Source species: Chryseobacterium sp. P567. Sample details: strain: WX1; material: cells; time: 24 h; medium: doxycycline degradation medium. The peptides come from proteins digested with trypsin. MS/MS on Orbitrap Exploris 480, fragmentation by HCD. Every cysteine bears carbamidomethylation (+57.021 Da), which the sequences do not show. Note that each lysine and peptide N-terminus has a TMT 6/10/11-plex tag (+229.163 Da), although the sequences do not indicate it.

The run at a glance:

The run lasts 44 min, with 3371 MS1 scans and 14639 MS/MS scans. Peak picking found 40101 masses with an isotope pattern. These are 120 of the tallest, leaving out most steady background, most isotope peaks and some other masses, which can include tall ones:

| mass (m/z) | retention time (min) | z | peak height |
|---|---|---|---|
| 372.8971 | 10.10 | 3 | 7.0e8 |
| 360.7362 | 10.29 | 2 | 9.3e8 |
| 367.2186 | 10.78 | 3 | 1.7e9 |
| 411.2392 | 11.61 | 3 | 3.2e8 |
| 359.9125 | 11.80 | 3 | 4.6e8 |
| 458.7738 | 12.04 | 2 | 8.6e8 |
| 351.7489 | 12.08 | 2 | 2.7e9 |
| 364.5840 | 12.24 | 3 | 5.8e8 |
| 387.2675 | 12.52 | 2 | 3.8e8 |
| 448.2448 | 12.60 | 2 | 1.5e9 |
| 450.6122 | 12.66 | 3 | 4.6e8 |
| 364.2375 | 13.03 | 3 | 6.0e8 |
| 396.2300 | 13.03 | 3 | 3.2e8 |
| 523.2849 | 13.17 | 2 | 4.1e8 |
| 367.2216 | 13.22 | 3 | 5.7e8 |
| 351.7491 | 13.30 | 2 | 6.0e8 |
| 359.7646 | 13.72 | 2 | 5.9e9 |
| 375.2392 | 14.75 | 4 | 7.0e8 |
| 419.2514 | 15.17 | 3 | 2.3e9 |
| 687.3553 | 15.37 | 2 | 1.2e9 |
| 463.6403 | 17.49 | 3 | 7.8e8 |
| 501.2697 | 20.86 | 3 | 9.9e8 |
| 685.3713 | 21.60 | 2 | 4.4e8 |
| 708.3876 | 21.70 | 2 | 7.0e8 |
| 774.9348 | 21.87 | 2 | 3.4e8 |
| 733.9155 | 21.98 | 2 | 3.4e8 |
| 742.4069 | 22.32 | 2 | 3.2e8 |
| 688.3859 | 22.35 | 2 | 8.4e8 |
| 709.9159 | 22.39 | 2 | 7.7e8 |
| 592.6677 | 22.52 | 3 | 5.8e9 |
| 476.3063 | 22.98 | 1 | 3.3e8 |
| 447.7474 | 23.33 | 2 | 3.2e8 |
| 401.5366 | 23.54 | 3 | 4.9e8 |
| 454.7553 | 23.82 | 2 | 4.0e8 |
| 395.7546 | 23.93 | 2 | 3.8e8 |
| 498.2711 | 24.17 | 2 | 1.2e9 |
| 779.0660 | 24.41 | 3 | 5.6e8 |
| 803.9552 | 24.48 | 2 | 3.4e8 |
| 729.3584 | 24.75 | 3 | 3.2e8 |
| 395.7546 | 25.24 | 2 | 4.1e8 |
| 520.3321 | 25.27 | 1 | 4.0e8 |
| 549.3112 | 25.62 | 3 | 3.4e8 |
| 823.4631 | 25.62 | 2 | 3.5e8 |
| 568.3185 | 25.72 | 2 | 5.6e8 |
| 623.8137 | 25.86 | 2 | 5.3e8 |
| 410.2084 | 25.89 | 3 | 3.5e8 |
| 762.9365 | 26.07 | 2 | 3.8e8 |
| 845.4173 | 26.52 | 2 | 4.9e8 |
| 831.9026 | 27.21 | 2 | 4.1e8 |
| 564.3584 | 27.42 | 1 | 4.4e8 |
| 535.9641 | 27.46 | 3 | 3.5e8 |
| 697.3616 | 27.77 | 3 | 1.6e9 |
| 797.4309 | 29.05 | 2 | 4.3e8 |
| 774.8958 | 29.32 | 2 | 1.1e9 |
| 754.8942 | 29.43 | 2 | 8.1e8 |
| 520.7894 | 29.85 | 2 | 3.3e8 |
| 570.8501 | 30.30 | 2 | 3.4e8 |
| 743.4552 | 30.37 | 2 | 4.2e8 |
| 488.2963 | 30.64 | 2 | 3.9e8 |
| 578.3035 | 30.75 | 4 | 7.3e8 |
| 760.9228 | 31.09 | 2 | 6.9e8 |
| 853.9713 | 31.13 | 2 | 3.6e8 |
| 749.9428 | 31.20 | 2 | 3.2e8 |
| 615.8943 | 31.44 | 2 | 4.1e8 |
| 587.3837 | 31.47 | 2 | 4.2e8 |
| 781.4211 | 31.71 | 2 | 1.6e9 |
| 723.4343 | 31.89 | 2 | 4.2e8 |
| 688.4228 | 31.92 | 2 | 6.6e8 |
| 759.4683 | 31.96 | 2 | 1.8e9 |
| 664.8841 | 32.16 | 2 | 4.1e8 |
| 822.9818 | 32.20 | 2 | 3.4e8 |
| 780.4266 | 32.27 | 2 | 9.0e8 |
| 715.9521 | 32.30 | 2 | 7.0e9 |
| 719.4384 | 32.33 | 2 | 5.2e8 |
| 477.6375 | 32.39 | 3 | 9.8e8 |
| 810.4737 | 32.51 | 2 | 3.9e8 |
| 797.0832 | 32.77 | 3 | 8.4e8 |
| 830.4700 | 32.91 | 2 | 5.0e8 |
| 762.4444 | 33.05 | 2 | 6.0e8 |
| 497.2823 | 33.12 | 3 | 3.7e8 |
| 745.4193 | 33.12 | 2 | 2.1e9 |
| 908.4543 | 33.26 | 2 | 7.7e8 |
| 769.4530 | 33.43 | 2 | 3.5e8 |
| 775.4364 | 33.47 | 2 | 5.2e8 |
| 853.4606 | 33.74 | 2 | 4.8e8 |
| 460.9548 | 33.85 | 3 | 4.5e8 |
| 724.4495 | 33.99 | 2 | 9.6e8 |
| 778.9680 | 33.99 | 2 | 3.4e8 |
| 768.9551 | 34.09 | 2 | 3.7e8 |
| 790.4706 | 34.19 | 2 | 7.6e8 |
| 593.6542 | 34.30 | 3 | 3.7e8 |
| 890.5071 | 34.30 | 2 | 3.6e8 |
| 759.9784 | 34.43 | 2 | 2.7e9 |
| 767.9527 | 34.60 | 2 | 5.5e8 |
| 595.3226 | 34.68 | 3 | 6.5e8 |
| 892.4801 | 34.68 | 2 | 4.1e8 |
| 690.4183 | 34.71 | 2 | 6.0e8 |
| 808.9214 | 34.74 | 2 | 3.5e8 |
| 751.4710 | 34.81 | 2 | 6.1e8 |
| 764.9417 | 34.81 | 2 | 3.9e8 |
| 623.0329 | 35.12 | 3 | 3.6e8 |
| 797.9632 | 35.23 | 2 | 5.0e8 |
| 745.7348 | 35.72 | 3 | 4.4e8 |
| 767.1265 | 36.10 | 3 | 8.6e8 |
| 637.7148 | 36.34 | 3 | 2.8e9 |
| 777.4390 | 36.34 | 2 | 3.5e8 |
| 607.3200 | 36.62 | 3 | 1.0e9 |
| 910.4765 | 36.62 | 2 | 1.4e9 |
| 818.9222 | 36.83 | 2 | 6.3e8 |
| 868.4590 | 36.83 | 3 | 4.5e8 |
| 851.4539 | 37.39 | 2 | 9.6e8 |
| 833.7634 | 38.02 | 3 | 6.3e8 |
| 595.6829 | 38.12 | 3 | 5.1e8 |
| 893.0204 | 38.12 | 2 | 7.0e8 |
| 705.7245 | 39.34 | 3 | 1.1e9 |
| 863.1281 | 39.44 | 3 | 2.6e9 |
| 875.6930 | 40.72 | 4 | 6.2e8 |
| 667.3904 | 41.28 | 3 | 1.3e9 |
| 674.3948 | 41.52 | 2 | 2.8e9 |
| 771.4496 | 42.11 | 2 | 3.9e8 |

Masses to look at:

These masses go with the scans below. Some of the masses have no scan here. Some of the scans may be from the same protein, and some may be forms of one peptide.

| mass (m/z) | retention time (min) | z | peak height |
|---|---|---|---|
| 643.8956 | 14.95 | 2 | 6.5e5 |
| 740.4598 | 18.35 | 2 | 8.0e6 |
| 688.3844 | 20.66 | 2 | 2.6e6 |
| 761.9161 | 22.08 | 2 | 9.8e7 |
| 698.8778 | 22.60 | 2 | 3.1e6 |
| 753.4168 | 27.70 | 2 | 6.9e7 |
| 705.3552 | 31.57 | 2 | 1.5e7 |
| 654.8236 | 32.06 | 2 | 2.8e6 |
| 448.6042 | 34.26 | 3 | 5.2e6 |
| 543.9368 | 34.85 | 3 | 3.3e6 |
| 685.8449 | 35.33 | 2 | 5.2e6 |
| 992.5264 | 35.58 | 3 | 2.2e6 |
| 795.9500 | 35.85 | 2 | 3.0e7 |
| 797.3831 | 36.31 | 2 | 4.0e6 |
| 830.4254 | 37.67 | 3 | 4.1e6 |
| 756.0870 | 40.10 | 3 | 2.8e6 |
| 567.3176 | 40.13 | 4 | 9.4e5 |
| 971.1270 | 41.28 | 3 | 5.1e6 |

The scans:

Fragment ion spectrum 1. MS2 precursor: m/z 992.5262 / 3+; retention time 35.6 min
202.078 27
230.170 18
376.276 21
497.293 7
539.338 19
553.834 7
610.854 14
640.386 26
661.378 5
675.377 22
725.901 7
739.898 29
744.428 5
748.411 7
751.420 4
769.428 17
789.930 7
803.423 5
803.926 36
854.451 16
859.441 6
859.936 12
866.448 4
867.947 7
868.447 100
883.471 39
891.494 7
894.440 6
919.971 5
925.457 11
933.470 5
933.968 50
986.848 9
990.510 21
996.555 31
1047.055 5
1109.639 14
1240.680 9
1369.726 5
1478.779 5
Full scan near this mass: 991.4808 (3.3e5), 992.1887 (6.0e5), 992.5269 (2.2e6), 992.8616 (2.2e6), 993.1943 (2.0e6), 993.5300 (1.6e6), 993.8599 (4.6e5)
Possible peptides:
- EKYNLNEEQEMLLNETYK (secure)
Protein: oligopeptidase A (EU348_05325, A0A411DJW3, Chryseobacterium indologenes)
Fragment ions: whole tag 230.170; y1 376.276; b4++ 497.293; y2 539.338; b5++ 553.834; b6++ 610.854; y3 640.386; b7++ 675.377; b8++ 739.898; y4-H2O 751.420; y4 769.428; b9++ 803.926; b10-H2O++ 859.441; b10-NH3++ 859.936; y5-NH3 866.448; b10++ 868.447; y5 883.471; b11-NH3++ 925.457; b11++ 933.968; p-NH3+++ 986.848; b12++ 990.510; y6 996.555; b13++ 1047.055; y7 1109.639; y8 1240.680; y9 1369.726; b8 1478.779

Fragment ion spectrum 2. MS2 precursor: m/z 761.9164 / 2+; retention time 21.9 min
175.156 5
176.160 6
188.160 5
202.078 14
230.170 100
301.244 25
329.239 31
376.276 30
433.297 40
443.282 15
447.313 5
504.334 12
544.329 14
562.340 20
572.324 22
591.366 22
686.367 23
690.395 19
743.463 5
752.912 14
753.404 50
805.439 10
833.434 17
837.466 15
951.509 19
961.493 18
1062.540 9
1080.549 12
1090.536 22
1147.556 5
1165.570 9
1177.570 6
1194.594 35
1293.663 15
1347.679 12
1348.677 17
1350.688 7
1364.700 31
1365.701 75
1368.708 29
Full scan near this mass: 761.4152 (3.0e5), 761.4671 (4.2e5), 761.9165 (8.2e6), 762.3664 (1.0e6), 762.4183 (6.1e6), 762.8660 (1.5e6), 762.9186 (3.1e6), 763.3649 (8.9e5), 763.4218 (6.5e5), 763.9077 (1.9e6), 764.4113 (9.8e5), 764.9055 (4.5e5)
Possible peptides:
- VNENFQEGK (secure)
Protein: Gliding motility protein (AOB46_09065, A0A0N0IWM2, Chryseobacterium indologenes)
Fragment ions: whole tag 230.170; a1 301.244; b1 329.239; y1 376.276; y2 433.297; b2 443.282; a3 544.329; y3 562.340; b3 572.324; b4 686.367; y4 690.395; p-H2O++ 752.912; p-NH3++ 753.404; a5 805.439; b5 833.434; y5 837.466; y6 951.509; b6 961.493; y7-H2O 1062.540; y7 1080.549; b7 1090.536; b8 1147.556; y8-NH3 1177.570; y8 1194.594

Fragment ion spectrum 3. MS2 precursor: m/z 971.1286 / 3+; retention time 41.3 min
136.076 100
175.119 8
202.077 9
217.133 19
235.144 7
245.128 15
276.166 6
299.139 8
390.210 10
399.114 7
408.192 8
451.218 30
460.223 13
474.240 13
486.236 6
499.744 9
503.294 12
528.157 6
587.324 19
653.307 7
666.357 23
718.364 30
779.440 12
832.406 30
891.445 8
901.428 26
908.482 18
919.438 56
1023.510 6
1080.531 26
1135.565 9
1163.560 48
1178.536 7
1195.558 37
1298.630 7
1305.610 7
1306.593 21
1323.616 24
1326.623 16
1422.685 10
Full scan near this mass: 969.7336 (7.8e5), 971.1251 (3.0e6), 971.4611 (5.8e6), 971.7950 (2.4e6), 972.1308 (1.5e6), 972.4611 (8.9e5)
Possible peptides:
- EDIMNSPFYYVQN(deam)GDEIYLNTR (secure)
Protein: Gliding motility protein (AOB46_09065, A0A0N0IWM2, Chryseobacterium indologenes)
Fragment ions: Imm-Y 136.076; y1 175.119; int PF-CO 217.133; int PF 245.128; y2 276.166; y3 390.210; int PFY 408.192; b2 474.240; y4 503.294; b3 587.324; y11-H2O++ 653.307; y5 666.357; b4 718.364; y6 779.440; b5 832.406; a6 891.445; b6-H2O 901.428; y7 908.482; b6 919.438; y8 1023.510; y9 1080.531; a8 1135.565; b8 1163.560; y10-NH3 1178.536; y10 1195.558; a9 1298.630; y11-H2O 1305.610; y11-NH3 1306.593; y11 1323.616; b9 1326.623; y12 1422.685

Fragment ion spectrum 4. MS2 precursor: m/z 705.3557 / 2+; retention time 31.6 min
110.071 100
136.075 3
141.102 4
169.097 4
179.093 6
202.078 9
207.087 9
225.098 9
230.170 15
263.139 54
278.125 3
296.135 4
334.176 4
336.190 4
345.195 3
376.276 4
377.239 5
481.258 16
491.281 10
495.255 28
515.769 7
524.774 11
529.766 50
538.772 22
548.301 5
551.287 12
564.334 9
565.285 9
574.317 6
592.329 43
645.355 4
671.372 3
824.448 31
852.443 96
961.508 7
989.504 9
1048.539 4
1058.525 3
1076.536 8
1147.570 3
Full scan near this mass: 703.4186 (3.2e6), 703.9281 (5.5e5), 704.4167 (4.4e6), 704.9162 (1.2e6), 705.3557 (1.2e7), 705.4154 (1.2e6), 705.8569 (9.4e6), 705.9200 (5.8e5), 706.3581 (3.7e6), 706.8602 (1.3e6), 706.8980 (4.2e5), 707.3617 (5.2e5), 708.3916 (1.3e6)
Possible peptides:
- FNTPYHSAPF (secure)
Protein: oligopeptidase A (EU348_05325, A0A411DJW3, Chryseobacterium indologenes)
Fragment ions: Imm-H 110.071; Imm-Y 136.075; int AP-CO 141.102; int AP 169.097; int HS-H2O 207.087; int HS 225.098; whole tag 230.170; y2 263.139; int HSA-H2O 278.125; int HSA 296.135; y3 334.176; b1 377.239; b2 491.281; b6++ 495.255; b7-H2O++ 529.766; b7++ 538.772; a3 564.334; b8-H2O++ 565.285; b3-H2O 574.317; b3 592.329; b4-H2O 671.372; a5 824.448; b5 852.443; a6 961.508; b6 989.504; a7 1048.539; b7-H2O 1058.525; b7 1076.536; b8 1147.570

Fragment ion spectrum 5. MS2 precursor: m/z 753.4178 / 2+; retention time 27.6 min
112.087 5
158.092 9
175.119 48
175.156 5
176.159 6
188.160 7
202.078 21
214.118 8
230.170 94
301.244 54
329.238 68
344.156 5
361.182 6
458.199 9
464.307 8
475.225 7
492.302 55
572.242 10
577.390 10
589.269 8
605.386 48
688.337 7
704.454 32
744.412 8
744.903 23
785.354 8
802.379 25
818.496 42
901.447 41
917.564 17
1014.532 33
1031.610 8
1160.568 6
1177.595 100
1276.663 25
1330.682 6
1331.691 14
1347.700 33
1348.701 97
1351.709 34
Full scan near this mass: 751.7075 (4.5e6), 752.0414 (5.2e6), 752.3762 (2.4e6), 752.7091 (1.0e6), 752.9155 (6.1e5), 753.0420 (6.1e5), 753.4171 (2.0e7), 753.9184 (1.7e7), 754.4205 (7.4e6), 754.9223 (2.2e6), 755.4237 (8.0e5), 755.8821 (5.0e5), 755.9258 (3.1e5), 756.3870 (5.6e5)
Possible peptides:
- VYIVNVNNGER (secure)
Protein: Aspartate 1-decarboxylase (panD, A0A1Z3W426, Chryseobacterium indologenes)
Fragment ions: Imm-R-NH3 112.087; y1-NH3 158.092; y1 175.119; int VN 214.118; whole tag 230.170; a1 301.244; b1 329.238; y3-NH3 344.156; y3 361.182; y4-NH3 458.199; a2 464.307; y4 475.225; b2 492.302; y5-NH3 572.242; a3 577.390; y5 589.269; b3 605.386; y6 688.337; b4 704.454; p-H2O++ 744.412; p-NH3++ 744.903; y7-NH3 785.354; y7 802.379; b5 818.496; y8 901.447; b6 917.564; y9 1014.532; b7 1031.610; y10-NH3 1160.568; y10 1177.595

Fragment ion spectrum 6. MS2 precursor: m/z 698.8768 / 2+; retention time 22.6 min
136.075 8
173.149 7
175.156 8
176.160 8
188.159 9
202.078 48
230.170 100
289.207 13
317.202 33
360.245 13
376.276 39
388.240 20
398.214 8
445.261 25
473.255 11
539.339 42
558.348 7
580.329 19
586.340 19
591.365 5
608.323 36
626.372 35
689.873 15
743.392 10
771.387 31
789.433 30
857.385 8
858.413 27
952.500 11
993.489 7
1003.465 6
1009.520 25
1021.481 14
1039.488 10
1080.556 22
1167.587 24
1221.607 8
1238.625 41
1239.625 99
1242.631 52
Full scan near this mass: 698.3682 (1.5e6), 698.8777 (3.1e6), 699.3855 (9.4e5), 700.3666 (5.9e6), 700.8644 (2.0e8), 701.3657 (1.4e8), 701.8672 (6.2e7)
Possible peptides:
- SAGYYSYK (secure)
Protein: oligopeptidase A (EU348_05325, A0A411DJW3, Chryseobacterium indologenes)
Fragment ions: Imm-Y 136.075; whole tag 230.170; a1 289.207; b1 317.202; a2 360.245; y1 376.276; b2 388.240; b3 445.261; y2 539.339; a4 580.329; b4 608.323; y3 626.372; p-H2O++ 689.873; a5 743.392; b5 771.387; y4 789.433; b6 858.413; y5 952.500; a7 993.489; b7-H2O 1003.465; y6 1009.520; b7 1021.481; y7 1080.556

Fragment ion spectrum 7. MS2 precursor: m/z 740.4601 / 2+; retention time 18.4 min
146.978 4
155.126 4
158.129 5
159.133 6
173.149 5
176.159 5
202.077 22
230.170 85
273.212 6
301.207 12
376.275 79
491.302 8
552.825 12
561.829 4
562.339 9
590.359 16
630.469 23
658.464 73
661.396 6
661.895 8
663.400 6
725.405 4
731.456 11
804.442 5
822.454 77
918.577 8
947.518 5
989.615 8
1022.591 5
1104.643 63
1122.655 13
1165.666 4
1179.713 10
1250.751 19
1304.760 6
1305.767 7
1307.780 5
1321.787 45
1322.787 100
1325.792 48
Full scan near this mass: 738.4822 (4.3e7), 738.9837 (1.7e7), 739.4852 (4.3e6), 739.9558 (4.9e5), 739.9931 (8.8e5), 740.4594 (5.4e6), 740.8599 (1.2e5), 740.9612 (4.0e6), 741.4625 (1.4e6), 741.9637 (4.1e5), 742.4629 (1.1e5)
Possible peptides:
- AKPYADK (secure)
Protein: oligopeptidase A (EU348_05325, A0A411DJW3, Chryseobacterium indologenes)
Fragment ions: whole tag 230.170; a1 273.212; b1 301.207; y1 376.275; y2 491.302; b6++ 552.825; y3 562.339; y6++ 590.359; a2 630.469; b2 658.464; y4 725.405; p-H2O++ 731.456; y5-H2O 804.442; y5 822.454; b4 918.577; b5 989.615; b6 1104.643; y6 1179.713

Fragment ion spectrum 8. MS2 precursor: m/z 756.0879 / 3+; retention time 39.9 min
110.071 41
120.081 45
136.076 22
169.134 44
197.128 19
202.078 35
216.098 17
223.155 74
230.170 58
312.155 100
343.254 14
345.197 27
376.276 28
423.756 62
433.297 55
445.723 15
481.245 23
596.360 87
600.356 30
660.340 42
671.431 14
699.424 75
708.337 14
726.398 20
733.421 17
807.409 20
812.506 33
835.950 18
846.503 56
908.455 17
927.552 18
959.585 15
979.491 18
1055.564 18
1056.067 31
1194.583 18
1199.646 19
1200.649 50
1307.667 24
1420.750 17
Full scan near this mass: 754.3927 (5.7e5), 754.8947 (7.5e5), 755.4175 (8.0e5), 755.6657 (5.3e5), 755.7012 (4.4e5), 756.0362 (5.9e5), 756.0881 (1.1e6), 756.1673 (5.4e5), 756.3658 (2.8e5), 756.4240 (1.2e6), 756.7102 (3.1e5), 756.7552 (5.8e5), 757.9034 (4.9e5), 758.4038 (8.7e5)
Possible peptides:
- DISDFTASQLIHYGKI (secure)
Protein: 4-hydroxyproline epimerase (EU348_07835, A0A411DLF8, Chryseobacterium indologenes)
Fragment ions: Imm-H 110.071; Imm-F 120.081; Imm-Y 136.076; whole tag 230.170; b1 345.197; y5++ 423.756; b4 660.340; b5 807.409; y5 846.503; b6 908.455; y6 959.585; b7 979.491; b9 1194.583; b10 1307.667; b11 1420.750

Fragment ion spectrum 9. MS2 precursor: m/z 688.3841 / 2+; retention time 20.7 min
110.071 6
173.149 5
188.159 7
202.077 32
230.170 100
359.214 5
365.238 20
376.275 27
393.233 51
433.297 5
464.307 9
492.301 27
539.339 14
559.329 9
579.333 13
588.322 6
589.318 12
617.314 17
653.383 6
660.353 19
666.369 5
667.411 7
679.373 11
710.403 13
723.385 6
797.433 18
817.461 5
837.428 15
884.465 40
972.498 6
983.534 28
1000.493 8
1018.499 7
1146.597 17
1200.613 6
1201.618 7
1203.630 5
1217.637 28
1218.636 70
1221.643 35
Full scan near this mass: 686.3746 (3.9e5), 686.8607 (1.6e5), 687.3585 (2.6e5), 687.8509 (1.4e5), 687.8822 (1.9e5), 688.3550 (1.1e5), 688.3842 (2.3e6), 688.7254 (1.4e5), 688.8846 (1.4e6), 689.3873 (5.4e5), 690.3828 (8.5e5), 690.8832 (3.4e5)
Possible peptides:
- YVSSGNYK (secure)
Protein: Spore maturation protein (EU348_18855, A0A411DRX2, Chryseobacterium indologenes)
Fragment ions: whole tag 230.170; a1 365.238; y1 376.275; b1 393.233; a2 464.307; b2 492.301; y2 539.339; b3 579.333; y3 653.383; b4 666.369; p-H2O++ 679.373; y4 710.403; b5 723.385; y5 797.433; b6 837.428; y6 884.465; a7 972.498; y7 983.534; b7 1000.493

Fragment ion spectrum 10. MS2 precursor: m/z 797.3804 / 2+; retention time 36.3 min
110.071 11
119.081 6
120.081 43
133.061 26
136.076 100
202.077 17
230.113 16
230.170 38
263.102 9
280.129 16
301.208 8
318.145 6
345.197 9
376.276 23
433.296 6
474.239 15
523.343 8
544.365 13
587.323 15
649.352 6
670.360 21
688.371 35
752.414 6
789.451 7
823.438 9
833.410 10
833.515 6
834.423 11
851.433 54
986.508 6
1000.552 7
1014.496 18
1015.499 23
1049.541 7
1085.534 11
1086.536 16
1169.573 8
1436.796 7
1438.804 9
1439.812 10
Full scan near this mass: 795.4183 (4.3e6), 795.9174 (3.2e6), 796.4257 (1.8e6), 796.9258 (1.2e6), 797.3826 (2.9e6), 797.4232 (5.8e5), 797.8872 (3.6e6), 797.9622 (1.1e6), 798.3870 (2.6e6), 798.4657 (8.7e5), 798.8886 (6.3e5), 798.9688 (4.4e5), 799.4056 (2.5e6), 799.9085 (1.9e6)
Possible peptides:
- DELTYYATQFN (probable)
Protein: DUF72 domain-containing protein (EG352_10510, A0AAD1DVR9, Chryseobacterium indologenes)
Fragment ions: Imm-F 120.081; y1 133.061; Imm-Y 136.076; int TQ 230.113; whole tag 230.170; y2-NH3 263.102; y2 280.129; b1 345.197; b2 474.239; b3 587.323; b4-H2O 670.360; b4 688.371; a5 823.438; b5 851.433; a6 986.508; b6 1014.496; b7 1085.534

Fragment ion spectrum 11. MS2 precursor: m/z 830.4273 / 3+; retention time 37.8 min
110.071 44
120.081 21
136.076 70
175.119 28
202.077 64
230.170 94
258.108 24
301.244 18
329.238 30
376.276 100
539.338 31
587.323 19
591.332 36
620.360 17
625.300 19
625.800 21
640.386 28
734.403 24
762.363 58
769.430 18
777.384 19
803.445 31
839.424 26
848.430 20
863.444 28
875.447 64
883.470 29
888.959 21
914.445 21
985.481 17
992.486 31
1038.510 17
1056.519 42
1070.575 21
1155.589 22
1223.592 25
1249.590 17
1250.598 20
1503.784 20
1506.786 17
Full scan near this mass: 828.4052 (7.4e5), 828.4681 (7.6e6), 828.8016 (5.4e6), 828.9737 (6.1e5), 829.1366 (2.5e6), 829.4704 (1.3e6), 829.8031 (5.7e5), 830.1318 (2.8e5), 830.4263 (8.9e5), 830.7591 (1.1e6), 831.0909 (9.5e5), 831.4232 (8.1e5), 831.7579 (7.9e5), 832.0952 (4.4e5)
Relative to scan 1, this peptide measures about 486.30 Da lighter. Shared peaks include scan 1's y1, y2, y3, y4 and y5. Shifted by that mass: that scan's b8 to 992.486 (b6 here).
Possible peptides:
- YNLNEEQEMLLNETYK (secure)
Protein: oligopeptidase A (EU348_05325, A0A411DJW3, Chryseobacterium indologenes)
Fragment ions: Imm-Y 136.076; whole tag 230.170; y1 376.276; y2 539.338; b3 620.360; y3 640.386; b4 734.403; y4 769.430; b5 863.444; y5 883.470; b6 992.486; b8 1249.590; b8 isotope 1250.598

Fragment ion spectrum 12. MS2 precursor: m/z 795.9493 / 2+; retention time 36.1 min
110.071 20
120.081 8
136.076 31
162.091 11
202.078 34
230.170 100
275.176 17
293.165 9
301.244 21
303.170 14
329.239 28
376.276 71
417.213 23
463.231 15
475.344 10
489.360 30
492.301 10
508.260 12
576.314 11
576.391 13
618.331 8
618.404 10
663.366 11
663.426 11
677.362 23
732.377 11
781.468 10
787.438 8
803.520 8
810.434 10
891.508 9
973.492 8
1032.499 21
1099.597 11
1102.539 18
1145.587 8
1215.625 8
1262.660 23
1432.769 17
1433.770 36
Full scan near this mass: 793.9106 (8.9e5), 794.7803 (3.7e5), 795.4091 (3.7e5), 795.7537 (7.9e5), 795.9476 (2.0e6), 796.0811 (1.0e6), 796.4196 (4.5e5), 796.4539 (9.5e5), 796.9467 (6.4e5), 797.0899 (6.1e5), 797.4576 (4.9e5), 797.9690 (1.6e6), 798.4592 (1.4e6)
Possible peptides:
- VYGNFYELK (secure)
Protein: Gliding motility lipoprotein GldD (AOB46_20785, A0A0N1KQV7, Chryseobacterium indologenes)
Fragment ions: Imm-F 120.081; Imm-Y 136.076; whole tag 230.170; a1 301.244; b1 329.239; y1 376.276; y2 489.360; b2 492.301; y3 618.404; b4 663.366; y4 781.468; p-NH3++ 787.438; b5 810.434; b6 973.492; y7 1099.597; b7 1102.539; b8 1215.625; y8 1262.660

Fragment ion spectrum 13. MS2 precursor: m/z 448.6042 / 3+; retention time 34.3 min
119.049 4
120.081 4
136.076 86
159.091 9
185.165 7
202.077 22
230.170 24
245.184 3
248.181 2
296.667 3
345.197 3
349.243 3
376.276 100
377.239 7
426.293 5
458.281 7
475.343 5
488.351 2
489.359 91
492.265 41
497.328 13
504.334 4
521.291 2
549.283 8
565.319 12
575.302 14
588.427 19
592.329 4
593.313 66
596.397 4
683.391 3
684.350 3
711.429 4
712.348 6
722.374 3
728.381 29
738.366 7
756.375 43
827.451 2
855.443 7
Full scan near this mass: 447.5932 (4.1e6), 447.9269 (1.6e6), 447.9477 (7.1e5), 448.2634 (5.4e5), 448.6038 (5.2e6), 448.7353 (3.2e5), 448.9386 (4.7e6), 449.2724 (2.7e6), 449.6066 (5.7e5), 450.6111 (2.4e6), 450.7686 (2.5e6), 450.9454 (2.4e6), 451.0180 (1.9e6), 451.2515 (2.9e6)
Possible peptides:
- FDTYVIK (probable)
Protein: Aspartate 1-decarboxylase (panD, A0A1Z3W426, Chryseobacterium indologenes)
Fragment ions: Imm-F 120.081; Imm-Y 136.076; whole tag 230.170; y2++ 245.184; a1 349.243; y1 376.276; b1 377.239; y2 489.359; b2 492.265; a3 565.319; b3-H2O 575.302; y3 588.427; b3 593.313; a4 728.381; b4-H2O 738.366; b4 756.375; a5 827.451; b5 855.443

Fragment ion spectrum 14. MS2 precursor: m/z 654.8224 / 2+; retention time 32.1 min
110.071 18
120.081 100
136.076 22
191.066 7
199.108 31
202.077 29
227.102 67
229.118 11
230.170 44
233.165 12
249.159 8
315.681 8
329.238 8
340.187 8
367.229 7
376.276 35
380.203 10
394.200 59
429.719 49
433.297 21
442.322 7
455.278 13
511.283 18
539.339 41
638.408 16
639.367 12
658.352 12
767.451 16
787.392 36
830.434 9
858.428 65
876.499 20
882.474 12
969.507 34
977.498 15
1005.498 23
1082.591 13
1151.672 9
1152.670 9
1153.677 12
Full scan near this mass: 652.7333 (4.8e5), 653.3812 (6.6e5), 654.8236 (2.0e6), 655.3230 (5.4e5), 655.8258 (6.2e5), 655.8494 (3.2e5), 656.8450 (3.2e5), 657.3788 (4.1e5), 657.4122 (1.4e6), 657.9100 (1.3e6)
Possible peptides:
- HGSFEAFIDG (secure)
Protein: N-acetyltransferase (EG352_20015, A0AAD0Z0P3, Chryseobacterium indologenes)
Fragment ions: Imm-H 110.071; Imm-F 120.081; y2 191.066; int ID 229.118; whole tag 230.170; b1 367.229; b5++ 394.200; b6++ 429.719; b3 511.283; b4 658.352; b5 787.392; a6 830.434; b6 858.428; a7 977.498; b7 1005.498

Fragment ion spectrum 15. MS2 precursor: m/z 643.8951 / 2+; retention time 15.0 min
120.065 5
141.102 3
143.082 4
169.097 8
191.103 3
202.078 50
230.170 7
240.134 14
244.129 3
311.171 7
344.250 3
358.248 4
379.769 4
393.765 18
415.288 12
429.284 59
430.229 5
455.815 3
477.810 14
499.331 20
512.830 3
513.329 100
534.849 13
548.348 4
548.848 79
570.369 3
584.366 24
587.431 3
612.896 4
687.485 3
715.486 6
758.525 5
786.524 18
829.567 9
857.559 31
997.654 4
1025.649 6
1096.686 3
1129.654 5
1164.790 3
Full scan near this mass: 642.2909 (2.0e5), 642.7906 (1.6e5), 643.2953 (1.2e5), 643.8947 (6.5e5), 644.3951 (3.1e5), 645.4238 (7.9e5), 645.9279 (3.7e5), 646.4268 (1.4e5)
Possible peptides:
- KGAAAPAAAT (secure)
Protein: Cytochrome c (EU348_18240, A0A411DRL5, Chryseobacterium indologenes)
Fragment ions: y1 120.065; int AP-CO 141.102; int AA 143.082; int AP 169.097; y2 191.103; whole tag 230.170; int AAP 240.134; y3-H2O 244.129; int AAAP 311.171; b5++ 429.284; y5 430.229; b6++ 477.810; b7++ 513.329; b8++ 548.848; b9++ 584.366; b1 587.431; a3 687.485; b3 715.486; a4 758.525; b4 786.524; a5 829.567; b5 857.559; a7 997.654; b7 1025.649; b8 1096.686

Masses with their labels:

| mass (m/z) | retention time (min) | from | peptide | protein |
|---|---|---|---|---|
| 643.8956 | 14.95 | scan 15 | KGAAAPAAAT | Cytochrome c (A0A411DRL5) |
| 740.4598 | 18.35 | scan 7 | AKPYADK | oligopeptidase A (A0A411DJW3) |
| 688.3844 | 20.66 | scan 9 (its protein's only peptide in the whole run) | YVSSGNYK | Spore maturation protein (A0A411DRX2) (rests on one peptide) |
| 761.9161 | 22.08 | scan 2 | VNENFQEGK | Gliding motility protein (A0A0N0IWM2) |
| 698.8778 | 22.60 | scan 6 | SAGYYSYK | oligopeptidase A (A0A411DJW3) |
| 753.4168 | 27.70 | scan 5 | VYIVNVNNGER | panD |
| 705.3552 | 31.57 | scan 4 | FNTPYHSAPF | oligopeptidase A (A0A411DJW3) |
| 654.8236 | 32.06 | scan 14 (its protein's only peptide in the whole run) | HGSFEAFIDG | N-acetyltransferase (A0AAD0Z0P3) (rests on one peptide) |
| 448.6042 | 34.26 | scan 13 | FDTYVIK | panD |
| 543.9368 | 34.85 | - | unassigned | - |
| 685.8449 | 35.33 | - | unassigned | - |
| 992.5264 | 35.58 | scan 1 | EKYNLNEEQEMLLNETYK | oligopeptidase A (A0A411DJW3) |
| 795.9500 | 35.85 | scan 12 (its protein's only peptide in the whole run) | VYGNFYELK | Gliding motility lipoprotein GldD (A0A0N1KQV7) (rests on one peptide) |
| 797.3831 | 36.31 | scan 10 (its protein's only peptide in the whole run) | DELTYYATQFN | DUF72 domain-containing protein (A0AAD1DVR9) (rests on one peptide) |
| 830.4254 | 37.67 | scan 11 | YNLNEEQEMLLNETYK | oligopeptidase A (A0A411DJW3) |
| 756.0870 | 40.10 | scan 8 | DISDFTASQLIHYGKI | 4-hydroxyproline epimerase (A0A411DLF8) |
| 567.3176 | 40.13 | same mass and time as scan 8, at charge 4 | DISDFTASQLIHYGKI | 4-hydroxyproline epimerase (A0A411DLF8) |
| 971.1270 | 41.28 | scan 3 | EDIMNSPFYYVQN(deam)GDEIYLNTR | Gliding motility protein (A0A0N0IWM2) |

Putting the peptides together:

- Scans 1, 4, 6, 7 and 11: 5 peptides of oligopeptidase A (EU348_05325, A0A411DJW3, Chryseobacterium indologenes). These scans cover residues 8-17, 121-138, 304-310 and 603-610 of its 672 residues.
- Scans 2 and 3: 2 peptides of Gliding motility protein (AOB46_09065, A0A0N0IWM2, Chryseobacterium indologenes). These scans cover residues 147-155 and 230-251 of its 286 residues.
- Scans 5 and 13: 2 peptides of Aspartate 1-decarboxylase (panD, A0A1Z3W426, Chryseobacterium indologenes). These scans cover residues 44-61 of its 116 residues.